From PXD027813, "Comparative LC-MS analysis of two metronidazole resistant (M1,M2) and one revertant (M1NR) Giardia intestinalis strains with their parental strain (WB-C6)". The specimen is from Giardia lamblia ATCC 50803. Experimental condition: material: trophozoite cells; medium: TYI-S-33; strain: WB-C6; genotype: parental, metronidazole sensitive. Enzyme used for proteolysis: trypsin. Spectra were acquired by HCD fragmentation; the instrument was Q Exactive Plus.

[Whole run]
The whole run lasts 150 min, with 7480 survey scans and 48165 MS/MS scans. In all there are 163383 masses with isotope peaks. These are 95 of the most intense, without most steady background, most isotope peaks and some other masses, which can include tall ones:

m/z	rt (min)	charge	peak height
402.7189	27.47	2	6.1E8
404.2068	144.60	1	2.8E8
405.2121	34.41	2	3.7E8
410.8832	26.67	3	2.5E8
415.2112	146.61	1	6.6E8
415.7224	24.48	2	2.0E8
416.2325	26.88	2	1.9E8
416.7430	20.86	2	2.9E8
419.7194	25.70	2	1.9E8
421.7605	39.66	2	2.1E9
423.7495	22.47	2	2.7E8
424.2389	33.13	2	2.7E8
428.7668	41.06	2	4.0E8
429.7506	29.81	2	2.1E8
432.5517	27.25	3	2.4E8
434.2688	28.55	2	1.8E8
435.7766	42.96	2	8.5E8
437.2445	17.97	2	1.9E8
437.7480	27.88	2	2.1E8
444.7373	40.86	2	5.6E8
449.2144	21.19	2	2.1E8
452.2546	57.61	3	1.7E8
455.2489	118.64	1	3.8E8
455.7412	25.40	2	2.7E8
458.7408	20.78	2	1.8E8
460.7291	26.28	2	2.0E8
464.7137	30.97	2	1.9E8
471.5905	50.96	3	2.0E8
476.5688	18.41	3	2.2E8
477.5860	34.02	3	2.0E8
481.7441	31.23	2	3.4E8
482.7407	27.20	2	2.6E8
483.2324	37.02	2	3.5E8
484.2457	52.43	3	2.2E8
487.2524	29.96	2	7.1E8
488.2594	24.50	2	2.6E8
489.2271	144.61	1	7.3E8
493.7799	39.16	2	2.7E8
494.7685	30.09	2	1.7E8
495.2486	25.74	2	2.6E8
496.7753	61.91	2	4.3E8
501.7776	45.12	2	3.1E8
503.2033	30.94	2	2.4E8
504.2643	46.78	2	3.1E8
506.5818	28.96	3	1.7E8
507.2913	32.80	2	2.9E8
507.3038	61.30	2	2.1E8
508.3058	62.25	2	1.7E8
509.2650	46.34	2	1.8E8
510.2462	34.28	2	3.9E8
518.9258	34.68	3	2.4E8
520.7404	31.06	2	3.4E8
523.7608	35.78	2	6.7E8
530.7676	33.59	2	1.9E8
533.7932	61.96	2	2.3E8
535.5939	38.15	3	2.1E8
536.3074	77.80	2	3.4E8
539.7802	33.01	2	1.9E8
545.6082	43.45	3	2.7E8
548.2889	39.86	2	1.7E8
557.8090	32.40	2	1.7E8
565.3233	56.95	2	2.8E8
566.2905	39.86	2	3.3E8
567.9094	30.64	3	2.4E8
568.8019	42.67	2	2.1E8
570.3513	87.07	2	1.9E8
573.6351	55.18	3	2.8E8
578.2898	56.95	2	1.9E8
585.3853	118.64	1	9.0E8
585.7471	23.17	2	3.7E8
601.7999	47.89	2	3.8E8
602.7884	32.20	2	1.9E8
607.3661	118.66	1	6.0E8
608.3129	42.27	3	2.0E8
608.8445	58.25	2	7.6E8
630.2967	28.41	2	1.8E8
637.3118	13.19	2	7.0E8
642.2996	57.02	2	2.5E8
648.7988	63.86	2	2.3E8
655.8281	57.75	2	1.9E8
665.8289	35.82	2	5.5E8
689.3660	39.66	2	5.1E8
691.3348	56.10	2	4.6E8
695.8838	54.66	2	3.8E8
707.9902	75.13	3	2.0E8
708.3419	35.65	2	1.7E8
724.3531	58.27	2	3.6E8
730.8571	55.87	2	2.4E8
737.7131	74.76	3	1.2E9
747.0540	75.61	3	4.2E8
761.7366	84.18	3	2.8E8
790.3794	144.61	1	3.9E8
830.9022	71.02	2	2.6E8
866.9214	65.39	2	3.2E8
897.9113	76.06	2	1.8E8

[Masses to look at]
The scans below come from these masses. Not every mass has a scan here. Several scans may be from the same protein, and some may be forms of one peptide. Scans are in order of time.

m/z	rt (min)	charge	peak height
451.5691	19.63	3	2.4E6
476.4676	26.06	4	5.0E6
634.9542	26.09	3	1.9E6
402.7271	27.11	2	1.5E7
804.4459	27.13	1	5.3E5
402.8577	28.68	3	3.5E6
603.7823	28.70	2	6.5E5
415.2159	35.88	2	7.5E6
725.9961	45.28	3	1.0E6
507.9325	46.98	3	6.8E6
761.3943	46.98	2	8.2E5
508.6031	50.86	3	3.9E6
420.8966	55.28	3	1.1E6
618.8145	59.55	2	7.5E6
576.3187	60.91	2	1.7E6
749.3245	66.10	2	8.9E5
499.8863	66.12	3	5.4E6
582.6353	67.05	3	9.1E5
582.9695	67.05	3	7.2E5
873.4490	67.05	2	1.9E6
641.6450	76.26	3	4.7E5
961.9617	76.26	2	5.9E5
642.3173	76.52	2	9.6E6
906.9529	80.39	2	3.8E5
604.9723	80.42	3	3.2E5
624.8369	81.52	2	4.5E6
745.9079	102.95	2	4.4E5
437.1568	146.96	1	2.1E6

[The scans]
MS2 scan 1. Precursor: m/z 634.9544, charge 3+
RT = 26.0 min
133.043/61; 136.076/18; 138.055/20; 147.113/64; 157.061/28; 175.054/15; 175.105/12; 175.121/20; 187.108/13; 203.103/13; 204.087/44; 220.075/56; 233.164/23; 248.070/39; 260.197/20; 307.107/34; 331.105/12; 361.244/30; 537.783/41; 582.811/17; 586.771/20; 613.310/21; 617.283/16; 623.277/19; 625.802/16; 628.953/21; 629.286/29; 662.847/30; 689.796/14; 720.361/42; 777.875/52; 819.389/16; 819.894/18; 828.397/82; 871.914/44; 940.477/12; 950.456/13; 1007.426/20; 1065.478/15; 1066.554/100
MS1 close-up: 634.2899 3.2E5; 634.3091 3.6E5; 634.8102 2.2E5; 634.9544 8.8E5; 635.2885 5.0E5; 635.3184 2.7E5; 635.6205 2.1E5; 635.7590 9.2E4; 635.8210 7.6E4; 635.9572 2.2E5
Fragment annotation: 133.043 (a1), 147.113 (y1), 220.075 (a2), 248.070 (b2), 260.197 (y2), 331.105 (b3-H2O), 361.244 (y3), 613.310 (y10++), 628.953 (p-H2O+++), 629.286 (p-H2O+++ isotope), 662.847 (y11++), 720.361 (y12++), 777.875 (y13++), 819.389 (y14-H2O++), 819.894 (y14-H2O++ isotope), 828.397 (y14++), 871.914 (y15++), 940.477 (y8)
Best match: C[+57.0215]STDDVERPEHTDTIK 99%
Protein: Long chain fatty acid CoA ligase (GL50803_00113892, A8B690)

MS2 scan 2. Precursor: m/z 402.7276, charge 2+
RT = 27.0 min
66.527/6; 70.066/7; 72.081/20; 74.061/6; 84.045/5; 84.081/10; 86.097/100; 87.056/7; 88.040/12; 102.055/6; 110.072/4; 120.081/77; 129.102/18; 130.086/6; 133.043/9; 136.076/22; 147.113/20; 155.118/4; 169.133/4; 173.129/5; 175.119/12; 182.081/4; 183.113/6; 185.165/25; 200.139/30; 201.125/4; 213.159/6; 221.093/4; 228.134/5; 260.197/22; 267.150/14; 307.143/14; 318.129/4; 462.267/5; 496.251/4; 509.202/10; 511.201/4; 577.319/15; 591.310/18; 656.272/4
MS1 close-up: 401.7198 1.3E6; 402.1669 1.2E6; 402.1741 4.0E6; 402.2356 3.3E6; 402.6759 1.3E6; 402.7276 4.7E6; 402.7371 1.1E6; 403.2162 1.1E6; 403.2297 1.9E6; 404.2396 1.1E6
Fragment annotation: 74.061 (imm(T)), 84.081 (imm(K-NH3)), 86.097 (imm(L/I)), 87.056 (a1), 88.040 (imm(D)), 129.102 (y1-H2O), 130.086 (y1-NH3), 147.113 (y1), 200.139 (a2), 228.134 (b2), 260.197 (y2), 318.129 (internal-TTD), 577.319 (y5)
Best match: NLTTDIK 90%
Protein: Long chain fatty acid CoA ligase (GL50803_00113892, A8B690)

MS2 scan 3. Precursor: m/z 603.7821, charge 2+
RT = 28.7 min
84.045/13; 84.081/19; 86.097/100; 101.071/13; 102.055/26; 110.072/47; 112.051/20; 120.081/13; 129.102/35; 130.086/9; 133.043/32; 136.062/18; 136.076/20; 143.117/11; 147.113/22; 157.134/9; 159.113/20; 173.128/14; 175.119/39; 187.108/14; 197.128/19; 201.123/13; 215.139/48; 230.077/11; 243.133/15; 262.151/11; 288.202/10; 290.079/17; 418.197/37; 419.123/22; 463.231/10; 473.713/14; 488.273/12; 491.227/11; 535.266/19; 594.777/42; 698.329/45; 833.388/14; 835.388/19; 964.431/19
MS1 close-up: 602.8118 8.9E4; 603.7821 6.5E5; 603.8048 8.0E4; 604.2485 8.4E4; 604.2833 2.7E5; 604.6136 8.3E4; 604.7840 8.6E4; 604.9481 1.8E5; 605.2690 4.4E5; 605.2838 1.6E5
Fragment annotation: 84.045 (imm(E-H2O)), 86.097 (imm(L/I)), 102.055 (a1), 110.072 (imm(H)), 133.043 (imm(C(cam))), 136.076 (imm(Y)), 173.128 (internal-SI-CO), 175.119 (y1), 201.123 (internal-SI), 215.139 (a2), 243.133 (b2), 288.202 (y2), 418.197 (y6++), 473.713 (y7-H2O++), 491.227 (b4-H2O), 535.266 (y4), 594.777 (p-H2O++), 698.329 (y5), 835.388 (y6), 964.431 (y7)
Best match: EIEHYC[+57.0215]SIR 99%
Protein: Long chain fatty acid CoA ligase (GL50803_00113892, A8B690)

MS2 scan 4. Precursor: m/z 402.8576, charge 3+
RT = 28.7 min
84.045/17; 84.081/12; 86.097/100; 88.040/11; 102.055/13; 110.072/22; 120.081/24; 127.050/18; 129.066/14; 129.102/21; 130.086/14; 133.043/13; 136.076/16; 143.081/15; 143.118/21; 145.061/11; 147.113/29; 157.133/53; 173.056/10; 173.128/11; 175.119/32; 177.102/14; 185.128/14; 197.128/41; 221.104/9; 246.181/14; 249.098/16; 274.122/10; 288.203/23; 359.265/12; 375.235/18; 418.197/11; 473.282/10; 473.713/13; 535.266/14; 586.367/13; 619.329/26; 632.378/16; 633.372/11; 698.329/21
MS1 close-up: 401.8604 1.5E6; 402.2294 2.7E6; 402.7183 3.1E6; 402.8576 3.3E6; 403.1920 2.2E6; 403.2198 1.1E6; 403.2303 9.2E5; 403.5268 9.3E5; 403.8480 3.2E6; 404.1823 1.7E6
The same neutral mass as scan 3, at another charge and at about the same time. Recurring here: that scan's y1, y2, y4, y5 and y6++.
Fragment annotation: 84.045 (imm(E-H2O)), 86.097 (imm(L/I)), 102.055 (a1), 110.072 (imm(H)), 133.043 (imm(C(cam))), 136.076 (imm(Y)), 175.119 (y1), 288.203 (y2), 375.235 (y3), 418.197 (y6++), 473.713 (y7-H2O++), 535.266 (y4), 698.329 (y5)
Best match: EIEHYC[+57.0215]SIR 99%
Protein: Long chain fatty acid CoA ligase (GL50803_00113892, A8B690)

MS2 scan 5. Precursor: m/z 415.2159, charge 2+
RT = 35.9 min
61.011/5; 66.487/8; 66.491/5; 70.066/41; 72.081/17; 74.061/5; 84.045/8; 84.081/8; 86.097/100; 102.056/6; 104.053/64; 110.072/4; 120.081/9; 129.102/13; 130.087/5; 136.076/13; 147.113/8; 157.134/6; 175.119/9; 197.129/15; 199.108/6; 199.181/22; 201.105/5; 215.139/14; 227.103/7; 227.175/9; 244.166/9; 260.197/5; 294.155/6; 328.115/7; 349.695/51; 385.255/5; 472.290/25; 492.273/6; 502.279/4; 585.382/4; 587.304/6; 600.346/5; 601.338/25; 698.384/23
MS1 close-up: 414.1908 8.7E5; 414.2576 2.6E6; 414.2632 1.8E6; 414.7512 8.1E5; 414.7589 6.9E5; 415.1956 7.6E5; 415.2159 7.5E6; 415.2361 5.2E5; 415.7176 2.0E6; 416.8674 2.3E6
Fragment annotation: 70.066 (imm(P)), 84.045 (imm(E-H2O)), 86.097 (imm(L/I)), 102.056 (imm(E)), 104.053 (imm(M)), 175.119 (y1), 199.108 (internal-PE-CO), 201.105 (a2), 227.103 (internal-PE), 349.695 (y6++), 385.255 (y3), 472.290 (y4), 601.338 (y5), 698.384 (y6)
Best match: MPESPLR 99%
Protein: Long chain fatty acid CoA ligase (GL50803_00113892, A8B690)

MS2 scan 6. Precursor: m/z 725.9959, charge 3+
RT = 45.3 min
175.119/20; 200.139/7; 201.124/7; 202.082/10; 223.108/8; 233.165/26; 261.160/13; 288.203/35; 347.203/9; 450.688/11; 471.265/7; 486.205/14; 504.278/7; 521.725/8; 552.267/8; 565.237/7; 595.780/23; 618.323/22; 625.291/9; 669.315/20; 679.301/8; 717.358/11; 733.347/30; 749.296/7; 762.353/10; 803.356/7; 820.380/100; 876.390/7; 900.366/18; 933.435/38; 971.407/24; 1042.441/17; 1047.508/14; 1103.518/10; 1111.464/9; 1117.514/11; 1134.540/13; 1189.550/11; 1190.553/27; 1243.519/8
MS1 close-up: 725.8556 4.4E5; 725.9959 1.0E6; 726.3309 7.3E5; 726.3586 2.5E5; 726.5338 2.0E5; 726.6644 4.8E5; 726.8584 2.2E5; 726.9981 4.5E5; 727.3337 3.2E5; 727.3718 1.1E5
Fragment annotation: 175.119 (y1), 201.124 (a2), 202.082 (internal-SN), 288.203 (y2), 450.688 (b9++), 486.205 (b10++), 504.278 (y4), 521.725 (b11++), 565.237 (b12++), 618.323 (y5), 733.347 (y6), 803.356 (y7-NH3), 820.380 (y7), 900.366 (b9), 971.407 (b10), 1042.441 (b11), 1047.508 (y9), 1111.464 (b12-H2O), 1117.514 (y10-NH3), 1134.540 (y10), 1243.519 (b13)
Best match: LDSHSSTGDAASNLSDNTDLR 99%
Protein: Long chain fatty acid CoA ligase (GL50803_00113892, A8B690)

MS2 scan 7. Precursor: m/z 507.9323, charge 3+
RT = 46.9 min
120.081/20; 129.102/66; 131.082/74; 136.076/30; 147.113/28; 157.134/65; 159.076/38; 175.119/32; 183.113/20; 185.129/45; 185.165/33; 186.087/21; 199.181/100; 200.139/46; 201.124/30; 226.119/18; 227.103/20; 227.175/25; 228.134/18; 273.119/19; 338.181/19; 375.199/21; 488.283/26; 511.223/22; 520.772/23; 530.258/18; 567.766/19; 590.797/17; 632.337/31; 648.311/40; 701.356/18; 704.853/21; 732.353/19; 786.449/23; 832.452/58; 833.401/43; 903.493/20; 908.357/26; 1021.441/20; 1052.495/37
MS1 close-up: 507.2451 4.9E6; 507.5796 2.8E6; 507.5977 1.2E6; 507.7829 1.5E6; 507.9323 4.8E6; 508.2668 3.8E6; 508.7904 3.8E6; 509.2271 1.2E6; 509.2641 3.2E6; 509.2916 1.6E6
Fragment annotation: 129.102 (y1-H2O), 147.113 (y1), 199.181 (a2), 227.175 (b2), 375.199 (y6++), 590.797 (y10++), 648.311 (y11++), 704.853 (y12++), 732.353 (y6-NH3), 833.401 (y7-NH3), 1052.495 (y9)
Best match: LIDKSDTC[+57.0215]ELSLK 99%
Protein: Long chain fatty acid CoA ligase (GL50803_00113892, A8B690)

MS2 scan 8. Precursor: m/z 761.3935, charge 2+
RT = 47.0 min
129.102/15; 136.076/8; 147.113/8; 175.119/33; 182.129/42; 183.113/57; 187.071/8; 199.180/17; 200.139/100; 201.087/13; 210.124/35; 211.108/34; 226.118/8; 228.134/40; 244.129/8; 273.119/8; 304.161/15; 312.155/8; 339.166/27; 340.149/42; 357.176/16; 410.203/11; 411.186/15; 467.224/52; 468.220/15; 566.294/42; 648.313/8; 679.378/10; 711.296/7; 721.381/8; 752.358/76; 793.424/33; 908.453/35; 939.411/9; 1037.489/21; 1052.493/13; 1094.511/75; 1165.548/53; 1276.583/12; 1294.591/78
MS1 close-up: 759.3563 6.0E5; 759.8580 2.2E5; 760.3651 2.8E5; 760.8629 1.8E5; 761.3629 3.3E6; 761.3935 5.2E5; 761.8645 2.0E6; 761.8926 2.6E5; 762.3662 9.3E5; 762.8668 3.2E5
The same neutral mass as scan 7, at another charge and at about the same time. The peaks in common include scan 7's y1, y9 and y11++.
Fragment annotation: 129.102 (y1-H2O), 147.113 (y1), 199.180 (a2), 467.224 (b8++), 648.313 (y11++), 1052.493 (y9)
Best match: LIDKSDTC[+57.0215]ELSLK 90%
Protein: Long chain fatty acid CoA ligase (GL50803_00113892, A8B690)

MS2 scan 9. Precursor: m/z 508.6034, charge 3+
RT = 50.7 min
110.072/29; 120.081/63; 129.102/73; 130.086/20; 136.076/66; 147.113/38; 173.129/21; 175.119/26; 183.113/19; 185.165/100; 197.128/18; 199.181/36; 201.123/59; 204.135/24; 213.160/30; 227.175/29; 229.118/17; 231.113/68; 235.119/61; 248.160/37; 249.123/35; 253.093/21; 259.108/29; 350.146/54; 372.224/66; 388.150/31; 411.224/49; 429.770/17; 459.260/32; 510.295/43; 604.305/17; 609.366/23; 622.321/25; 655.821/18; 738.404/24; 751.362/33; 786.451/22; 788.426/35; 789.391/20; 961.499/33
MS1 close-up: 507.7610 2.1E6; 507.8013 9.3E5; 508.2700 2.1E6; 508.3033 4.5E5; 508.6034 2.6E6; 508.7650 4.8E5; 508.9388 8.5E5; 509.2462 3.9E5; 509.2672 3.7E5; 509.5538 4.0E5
Fragment annotation: 110.072 (imm(H)), 129.102 (y1-H2O), 130.086 (y1-NH3), 136.076 (imm(Y)), 147.113 (y1), 185.165 (a2), 204.135 (y2), 213.160 (b2), 350.146 (internal-PHD), 372.224 (y4), 459.260 (y5), 604.305 (y6-H2O), 622.321 (y6), 655.821 (y12++), 751.362 (y7), 961.499 (y9)
Best match: VLPHDPIEYSPAGK via the M+1 peak 99%
Protein: Long chain fatty acid CoA ligase (GL50803_00113892, A8B690)

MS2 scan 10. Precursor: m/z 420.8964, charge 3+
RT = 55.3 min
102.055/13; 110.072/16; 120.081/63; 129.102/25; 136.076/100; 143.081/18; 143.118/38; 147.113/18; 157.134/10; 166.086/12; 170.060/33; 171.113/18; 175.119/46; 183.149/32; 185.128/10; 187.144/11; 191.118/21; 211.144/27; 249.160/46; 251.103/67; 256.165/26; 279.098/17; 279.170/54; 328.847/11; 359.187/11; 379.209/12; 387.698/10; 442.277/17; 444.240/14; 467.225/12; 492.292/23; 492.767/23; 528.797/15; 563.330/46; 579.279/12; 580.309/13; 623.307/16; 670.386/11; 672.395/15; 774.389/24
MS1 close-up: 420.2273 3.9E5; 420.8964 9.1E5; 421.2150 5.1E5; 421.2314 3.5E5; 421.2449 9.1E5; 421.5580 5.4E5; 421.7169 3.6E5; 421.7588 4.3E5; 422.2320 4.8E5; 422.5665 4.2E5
Fragment annotation: 102.055 (imm(E)), 110.072 (imm(H)), 136.076 (imm(Y)), 175.119 (y1), 249.160 (a2), 328.847 (y8+++), 359.187 (y5++), 387.698 (y6++), 444.240 (y7++), 467.225 (y3), 492.767 (y8++), 580.309 (y4), 774.389 (y6)
Best match: YLPLGHIYER 99%
Protein: Long chain fatty acid CoA ligase (GL50803_00113892, A8B690)

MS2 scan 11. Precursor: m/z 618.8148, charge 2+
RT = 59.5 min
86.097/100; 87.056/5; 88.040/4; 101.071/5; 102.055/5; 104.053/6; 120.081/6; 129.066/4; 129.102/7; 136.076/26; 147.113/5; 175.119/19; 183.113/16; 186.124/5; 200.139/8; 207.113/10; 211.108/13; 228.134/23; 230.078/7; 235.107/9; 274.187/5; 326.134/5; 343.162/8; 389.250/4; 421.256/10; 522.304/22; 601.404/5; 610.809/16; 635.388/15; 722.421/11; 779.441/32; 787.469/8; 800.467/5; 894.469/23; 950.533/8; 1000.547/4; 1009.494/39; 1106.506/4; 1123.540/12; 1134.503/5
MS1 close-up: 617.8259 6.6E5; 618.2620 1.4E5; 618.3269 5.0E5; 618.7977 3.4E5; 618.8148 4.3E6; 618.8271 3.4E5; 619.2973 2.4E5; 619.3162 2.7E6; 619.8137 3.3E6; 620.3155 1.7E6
Fragment annotation: 86.097 (imm(L/I)), 87.056 (imm(N)), 88.040 (imm(D)), 120.081 (imm(F)), 175.119 (y1), 200.139 (a2), 211.108 (b2-NH3), 228.134 (b2), 230.078 (internal-ND), 274.187 (y2), 326.134 (b3-NH3), 343.162 (b3), 421.256 (y3), 522.304 (y4), 635.388 (y5), 722.421 (y6), 779.441 (y7), 894.469 (y8), 1009.494 (y9), 1106.506 (y10-NH3), 1123.540 (y10)
Best match: LNDDGSLTFVR 99%
Protein: Long chain fatty acid CoA ligase (GL50803_00113892, A8B690)
Another precursor seems to contribute: QC[+57.0215]YGEIVTLR [z=2] - 389.250 (y3), 601.404 (y5), 787.469 (y7), 950.533 (y8)

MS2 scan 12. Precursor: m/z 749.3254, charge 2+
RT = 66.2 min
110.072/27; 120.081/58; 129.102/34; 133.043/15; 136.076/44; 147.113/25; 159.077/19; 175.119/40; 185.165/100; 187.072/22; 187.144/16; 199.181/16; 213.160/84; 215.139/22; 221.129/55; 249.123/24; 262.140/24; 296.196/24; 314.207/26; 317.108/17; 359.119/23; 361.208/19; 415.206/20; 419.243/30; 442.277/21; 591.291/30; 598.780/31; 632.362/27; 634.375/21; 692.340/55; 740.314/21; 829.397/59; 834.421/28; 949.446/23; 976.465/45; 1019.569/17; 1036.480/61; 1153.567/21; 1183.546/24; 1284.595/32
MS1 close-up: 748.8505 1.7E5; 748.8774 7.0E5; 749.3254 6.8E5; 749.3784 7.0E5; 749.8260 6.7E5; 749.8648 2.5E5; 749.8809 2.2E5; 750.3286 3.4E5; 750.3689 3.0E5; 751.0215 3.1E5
Fragment annotation: 110.072 (imm(H)), 120.081 (imm(F)), 136.076 (imm(Y)), 159.077 (a2), 175.119 (y1), 187.072 (b2), 359.119 (b4), 415.206 (y7++), 419.243 (y3), 591.291 (y5), 598.780 (y10++), 692.340 (y6), 740.314 (p-H2O++), 829.397 (y7), 976.465 (y8)
Best match: DADGYFHTGDLMR 99%
Protein: Long chain fatty acid CoA ligase (GL50803_00113892, A8B690)

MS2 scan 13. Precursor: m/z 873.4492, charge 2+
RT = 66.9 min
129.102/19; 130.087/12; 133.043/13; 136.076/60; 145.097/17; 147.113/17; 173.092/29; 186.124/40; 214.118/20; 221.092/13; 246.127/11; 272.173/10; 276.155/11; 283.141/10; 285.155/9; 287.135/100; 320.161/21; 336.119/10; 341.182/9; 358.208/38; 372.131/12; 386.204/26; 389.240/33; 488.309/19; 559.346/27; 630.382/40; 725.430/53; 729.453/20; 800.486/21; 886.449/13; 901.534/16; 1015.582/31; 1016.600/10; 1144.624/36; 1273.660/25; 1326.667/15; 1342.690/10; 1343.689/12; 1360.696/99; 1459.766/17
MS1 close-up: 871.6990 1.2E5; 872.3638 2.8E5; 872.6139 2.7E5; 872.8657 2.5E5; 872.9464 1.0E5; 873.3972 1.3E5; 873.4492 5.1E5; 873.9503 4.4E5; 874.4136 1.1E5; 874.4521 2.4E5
Fragment annotation: 129.102 (y1-H2O), 130.087 (y1-NH3), 145.097 (a2), 147.113 (y1), 173.092 (b2), 186.124 (internal-NV-CO), 214.118 (internal-NV), 276.155 (y2), 285.155 (internal-ANV), 287.135 (b3), 358.208 (a4), 386.204 (b4), 389.240 (y3), 488.309 (y4), 559.346 (y5), 630.382 (y6), 729.453 (y7), 800.486 (y8), 901.534 (y9), 1015.582 (y10), 1144.624 (y11), 1273.660 (y12), 1342.690 (y13-H2O), 1343.689 (y13-H2O isotope), 1360.696 (y13), 1459.766 (y14)
Best match: TANVSEENTAVAAVLEK 99%
Protein: Long chain fatty acid CoA ligase (GL50803_00113892, A8B690)

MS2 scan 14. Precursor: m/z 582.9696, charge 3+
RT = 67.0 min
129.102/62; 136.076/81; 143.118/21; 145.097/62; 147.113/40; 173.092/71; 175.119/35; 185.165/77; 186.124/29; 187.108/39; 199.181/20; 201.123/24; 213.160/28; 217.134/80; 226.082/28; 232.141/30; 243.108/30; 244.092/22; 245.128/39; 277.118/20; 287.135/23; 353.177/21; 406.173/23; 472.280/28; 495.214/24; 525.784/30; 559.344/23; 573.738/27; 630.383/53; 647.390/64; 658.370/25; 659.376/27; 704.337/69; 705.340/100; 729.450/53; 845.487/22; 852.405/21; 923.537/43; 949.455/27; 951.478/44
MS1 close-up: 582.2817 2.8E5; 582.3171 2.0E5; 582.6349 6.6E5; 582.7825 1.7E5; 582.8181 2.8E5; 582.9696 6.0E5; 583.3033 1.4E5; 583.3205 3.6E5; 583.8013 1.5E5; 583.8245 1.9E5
Fragment annotation: 129.102 (y1-H2O), 145.097 (a2), 147.113 (y1), 173.092 (b2), 287.135 (b3), 559.344 (y5), 630.383 (y6), 729.450 (y7)
Best match: TANVSEENTAVAAVLEK via the M+1 peak 90%
Protein: Long chain fatty acid CoA ligase (GL50803_00113892, A8B690)

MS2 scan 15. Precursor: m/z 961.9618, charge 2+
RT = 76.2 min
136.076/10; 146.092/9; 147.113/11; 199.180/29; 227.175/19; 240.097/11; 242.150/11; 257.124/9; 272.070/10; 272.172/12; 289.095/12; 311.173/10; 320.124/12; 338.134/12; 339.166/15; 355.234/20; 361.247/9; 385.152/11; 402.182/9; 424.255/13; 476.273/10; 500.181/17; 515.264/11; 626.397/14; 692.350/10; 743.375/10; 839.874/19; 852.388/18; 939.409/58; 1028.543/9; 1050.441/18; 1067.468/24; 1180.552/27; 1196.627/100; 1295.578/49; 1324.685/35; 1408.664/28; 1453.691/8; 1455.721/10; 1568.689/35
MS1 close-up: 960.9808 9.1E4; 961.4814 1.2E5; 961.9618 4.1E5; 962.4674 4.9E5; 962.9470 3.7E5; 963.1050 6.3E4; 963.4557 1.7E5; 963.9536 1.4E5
Fragment annotation: 147.113 (y1), 199.180 (a2), 227.175 (b2), 242.150 (internal-LQ), 289.095 (internal-QC[+57.0215]), 355.234 (b3), 361.247 (y3), 402.182 (internal-LQC[+57.0215]), 476.273 (y4), 515.264 (b4), 692.350 (y6), 743.375 (b6), 839.874 (y14-H2O++), 939.409 (y8), 1050.441 (y9-NH3), 1067.468 (y9), 1180.552 (y10), 1295.578 (y11), 1408.664 (y12), 1568.689 (y13)
Best match: LLQC[+57.0215]LDLQSC[+57.0215]TDDTLK 99%
Protein: Long chain fatty acid CoA ligase (GL50803_00113892, A8B690)

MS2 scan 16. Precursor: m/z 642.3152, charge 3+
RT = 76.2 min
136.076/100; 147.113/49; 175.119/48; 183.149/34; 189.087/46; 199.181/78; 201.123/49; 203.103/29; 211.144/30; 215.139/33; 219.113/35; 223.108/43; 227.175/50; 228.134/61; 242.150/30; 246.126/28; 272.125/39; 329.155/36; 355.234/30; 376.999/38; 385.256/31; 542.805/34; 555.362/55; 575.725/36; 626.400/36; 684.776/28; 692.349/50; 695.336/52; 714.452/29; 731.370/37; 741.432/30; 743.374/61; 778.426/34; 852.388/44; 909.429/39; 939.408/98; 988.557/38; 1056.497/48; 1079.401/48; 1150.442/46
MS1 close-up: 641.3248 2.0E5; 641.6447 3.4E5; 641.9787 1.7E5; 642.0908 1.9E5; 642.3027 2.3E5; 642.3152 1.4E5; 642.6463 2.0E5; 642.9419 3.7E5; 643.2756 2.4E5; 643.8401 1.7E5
Fragment annotation: 147.113 (y1), 199.181 (a2), 227.175 (b2), 355.234 (b3), 692.349 (y6), 743.374 (b6), 939.408 (y8)
Best match: LLQC[+57.0215]LDLQSC[+57.0215]TDDTLK via the M+2 peak 90%
Protein: Long chain fatty acid CoA ligase (GL50803_00113892, A8B690)

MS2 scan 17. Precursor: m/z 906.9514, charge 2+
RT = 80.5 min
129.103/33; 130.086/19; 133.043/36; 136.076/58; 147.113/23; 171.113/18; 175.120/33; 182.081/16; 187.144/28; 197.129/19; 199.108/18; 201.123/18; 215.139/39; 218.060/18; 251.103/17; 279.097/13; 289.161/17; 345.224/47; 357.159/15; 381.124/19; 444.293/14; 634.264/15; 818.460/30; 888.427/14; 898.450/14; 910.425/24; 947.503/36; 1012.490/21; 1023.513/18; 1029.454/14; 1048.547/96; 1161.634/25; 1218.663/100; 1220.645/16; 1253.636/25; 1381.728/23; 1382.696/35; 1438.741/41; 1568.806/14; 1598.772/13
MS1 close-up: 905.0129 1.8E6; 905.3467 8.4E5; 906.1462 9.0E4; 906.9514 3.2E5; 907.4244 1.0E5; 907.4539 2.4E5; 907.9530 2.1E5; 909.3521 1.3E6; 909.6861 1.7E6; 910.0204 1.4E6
Fragment annotation: 133.043 (imm(C(cam))), 136.076 (imm(Y)), 171.113 (internal-GL), 175.120 (y1), 187.144 (a2), 197.129 (b2-H2O), 215.139 (b2), 218.060 (internal-C[+57.0215]G), 345.224 (y3), 357.159 (b3-H2O), 381.124 (internal-C[+57.0215]GY), 444.293 (y4), 634.264 (b6-H2O), 818.460 (y7), 898.450 (p-NH3++), 947.503 (y8), 1048.547 (y9), 1161.634 (y10), 1218.663 (y11), 1381.728 (y12), 1438.741 (y13), 1598.772 (y14)
Best match: ITC[+57.0215]GYGLTETC[+57.0215]LVGLR 99%
Protein: Long chain fatty acid CoA ligase (GL50803_00113892, A8B690)

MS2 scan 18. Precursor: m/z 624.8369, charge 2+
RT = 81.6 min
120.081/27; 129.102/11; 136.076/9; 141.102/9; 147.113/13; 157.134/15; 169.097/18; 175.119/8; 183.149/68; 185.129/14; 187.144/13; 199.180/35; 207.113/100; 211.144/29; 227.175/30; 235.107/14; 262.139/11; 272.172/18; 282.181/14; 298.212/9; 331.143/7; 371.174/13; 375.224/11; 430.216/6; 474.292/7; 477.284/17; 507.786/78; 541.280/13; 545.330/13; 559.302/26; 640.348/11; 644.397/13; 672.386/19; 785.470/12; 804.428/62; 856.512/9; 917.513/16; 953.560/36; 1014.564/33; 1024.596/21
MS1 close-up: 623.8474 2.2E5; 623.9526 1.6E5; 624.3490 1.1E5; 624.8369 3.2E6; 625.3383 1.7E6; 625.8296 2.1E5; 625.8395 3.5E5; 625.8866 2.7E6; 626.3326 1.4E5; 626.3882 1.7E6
Fragment annotation: 120.081 (imm(F)), 129.102 (y1-H2O), 147.113 (y1), 183.149 (internal-PI-CO), 207.113 (a2), 211.144 (internal-PI), 235.107 (b2), 262.139 (y2), 331.143 (internal-C[+57.0215]VA), 371.174 (internal-PIC[+57.0215]), 375.224 (y3), 474.292 (y4), 507.786 (y9++), 541.280 (internal-PIC[+57.0215]VA), 545.330 (y5), 640.348 (internal-PIC[+57.0215]VAV), 644.397 (y6), 804.428 (y7), 917.513 (y8), 1014.564 (y9)
Best match: SFPIC[+57.0215]VAVLDK 99%
Protein: Long chain fatty acid CoA ligase (GL50803_00113892, A8B690)

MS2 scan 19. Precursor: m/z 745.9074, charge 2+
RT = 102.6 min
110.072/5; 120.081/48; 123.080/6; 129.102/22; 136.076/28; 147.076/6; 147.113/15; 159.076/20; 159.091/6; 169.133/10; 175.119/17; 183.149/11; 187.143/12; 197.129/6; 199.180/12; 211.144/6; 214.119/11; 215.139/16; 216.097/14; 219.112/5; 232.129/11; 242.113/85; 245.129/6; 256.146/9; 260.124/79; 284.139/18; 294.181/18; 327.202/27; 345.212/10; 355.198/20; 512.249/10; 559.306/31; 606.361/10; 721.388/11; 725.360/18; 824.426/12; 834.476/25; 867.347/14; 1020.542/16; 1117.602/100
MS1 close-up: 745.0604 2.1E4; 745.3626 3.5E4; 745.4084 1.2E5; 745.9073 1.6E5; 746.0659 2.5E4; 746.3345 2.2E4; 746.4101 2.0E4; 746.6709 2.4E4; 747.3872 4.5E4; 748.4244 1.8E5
Fragment annotation: 120.081 (imm(F)), 129.102 (y1-H2O), 147.113 (y1), 159.076 (b2), 159.091 (imm(W)), 183.149 (internal-LP-CO), 187.143 (internal-TL-CO), 197.129 (internal-TL-H2O), 211.144 (internal-LP), 214.119 (internal-NV), 215.139 (internal-TL), 232.129 (a3), 242.113 (b3-H2O), 256.146 (internal-PW-CO), 260.124 (b3), 284.139 (internal-PW), 294.181 (y2), 355.198 (b4-H2O), 512.249 (internal-PWLD), 559.306 (y9++), 606.361 (y5), 721.388 (y6), 725.360 (internal-PWLDNV), 834.476 (y7), 1020.542 (y8), 1117.602 (y9)
Best match: TGTLPWLDNVVFK via the M+1 peak 99%
Protein: Long chain fatty acid CoA ligase (GL50803_00113892, A8B690)

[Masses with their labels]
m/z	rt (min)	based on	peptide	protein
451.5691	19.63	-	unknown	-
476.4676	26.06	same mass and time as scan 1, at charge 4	C[+57.0215]STDDVERPEHTDTIK	Long chain fatty acid CoA ligase (A8B690)
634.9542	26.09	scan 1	C[+57.0215]STDDVERPEHTDTIK	Long chain fatty acid CoA ligase (A8B690)
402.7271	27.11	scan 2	NLTTDIK	Long chain fatty acid CoA ligase (A8B690)
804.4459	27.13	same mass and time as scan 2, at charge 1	NLTTDIK	Long chain fatty acid CoA ligase (A8B690)
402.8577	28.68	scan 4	EIEHYC[+57.0215]SIR	Long chain fatty acid CoA ligase (A8B690)
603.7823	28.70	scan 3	EIEHYC[+57.0215]SIR	Long chain fatty acid CoA ligase (A8B690)
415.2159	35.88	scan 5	MPESPLR	Long chain fatty acid CoA ligase (A8B690)
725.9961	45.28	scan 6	LDSHSSTGDAASNLSDNTDLR	Long chain fatty acid CoA ligase (A8B690)
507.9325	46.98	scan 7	LIDKSDTC[+57.0215]ELSLK	Long chain fatty acid CoA ligase (A8B690)
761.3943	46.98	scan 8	LIDKSDTC[+57.0215]ELSLK	Long chain fatty acid CoA ligase (A8B690)
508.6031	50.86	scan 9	VLPHDPIEYSPAGK via the M+1 peak	Long chain fatty acid CoA ligase (A8B690)
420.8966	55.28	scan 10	YLPLGHIYER	Long chain fatty acid CoA ligase (A8B690)
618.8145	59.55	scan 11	LNDDGSLTFVR	Long chain fatty acid CoA ligase (A8B690)
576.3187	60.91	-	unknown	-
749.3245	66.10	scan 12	DADGYFHTGDLMR	Long chain fatty acid CoA ligase (A8B690)
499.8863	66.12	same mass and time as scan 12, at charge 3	DADGYFHTGDLMR	Long chain fatty acid CoA ligase (A8B690)
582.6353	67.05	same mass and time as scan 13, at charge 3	TANVSEENTAVAAVLEK	Long chain fatty acid CoA ligase (A8B690)
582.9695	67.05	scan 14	TANVSEENTAVAAVLEK via the M+1 peak	Long chain fatty acid CoA ligase (A8B690)
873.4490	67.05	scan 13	TANVSEENTAVAAVLEK	Long chain fatty acid CoA ligase (A8B690)
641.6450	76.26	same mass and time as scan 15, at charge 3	LLQC[+57.0215]LDLQSC[+57.0215]TDDTLK	Long chain fatty acid CoA ligase (A8B690)
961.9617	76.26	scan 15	LLQC[+57.0215]LDLQSC[+57.0215]TDDTLK	Long chain fatty acid CoA ligase (A8B690)
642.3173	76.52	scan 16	LLQC[+57.0215]LDLQSC[+57.0215]TDDTLK via the M+2 peak	Long chain fatty acid CoA ligase (A8B690)
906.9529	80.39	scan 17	ITC[+57.0215]GYGLTETC[+57.0215]LVGLR	Long chain fatty acid CoA ligase (A8B690)
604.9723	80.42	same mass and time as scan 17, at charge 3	ITC[+57.0215]GYGLTETC[+57.0215]LVGLR	Long chain fatty acid CoA ligase (A8B690)
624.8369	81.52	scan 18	SFPIC[+57.0215]VAVLDK	Long chain fatty acid CoA ligase (A8B690)
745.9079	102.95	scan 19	TGTLPWLDNVVFK via the M+1 peak	Long chain fatty acid CoA ligase (A8B690)
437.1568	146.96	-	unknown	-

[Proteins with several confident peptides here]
- Scans 1, 2, 3, 4, 5, 6, 7, 8, 9, 10, 11, 12, 13, 14, 15, 16, 17, 18 and 19: 15 peptides of Long chain fatty acid CoA ligase (GL50803_00113892, A8B690). These scans cover residues 231-251, 254-286, 370-388, 401-407, 459-471, 507-536, 545-557, 578-608, 649-659 and 668-683 of its 758 residues.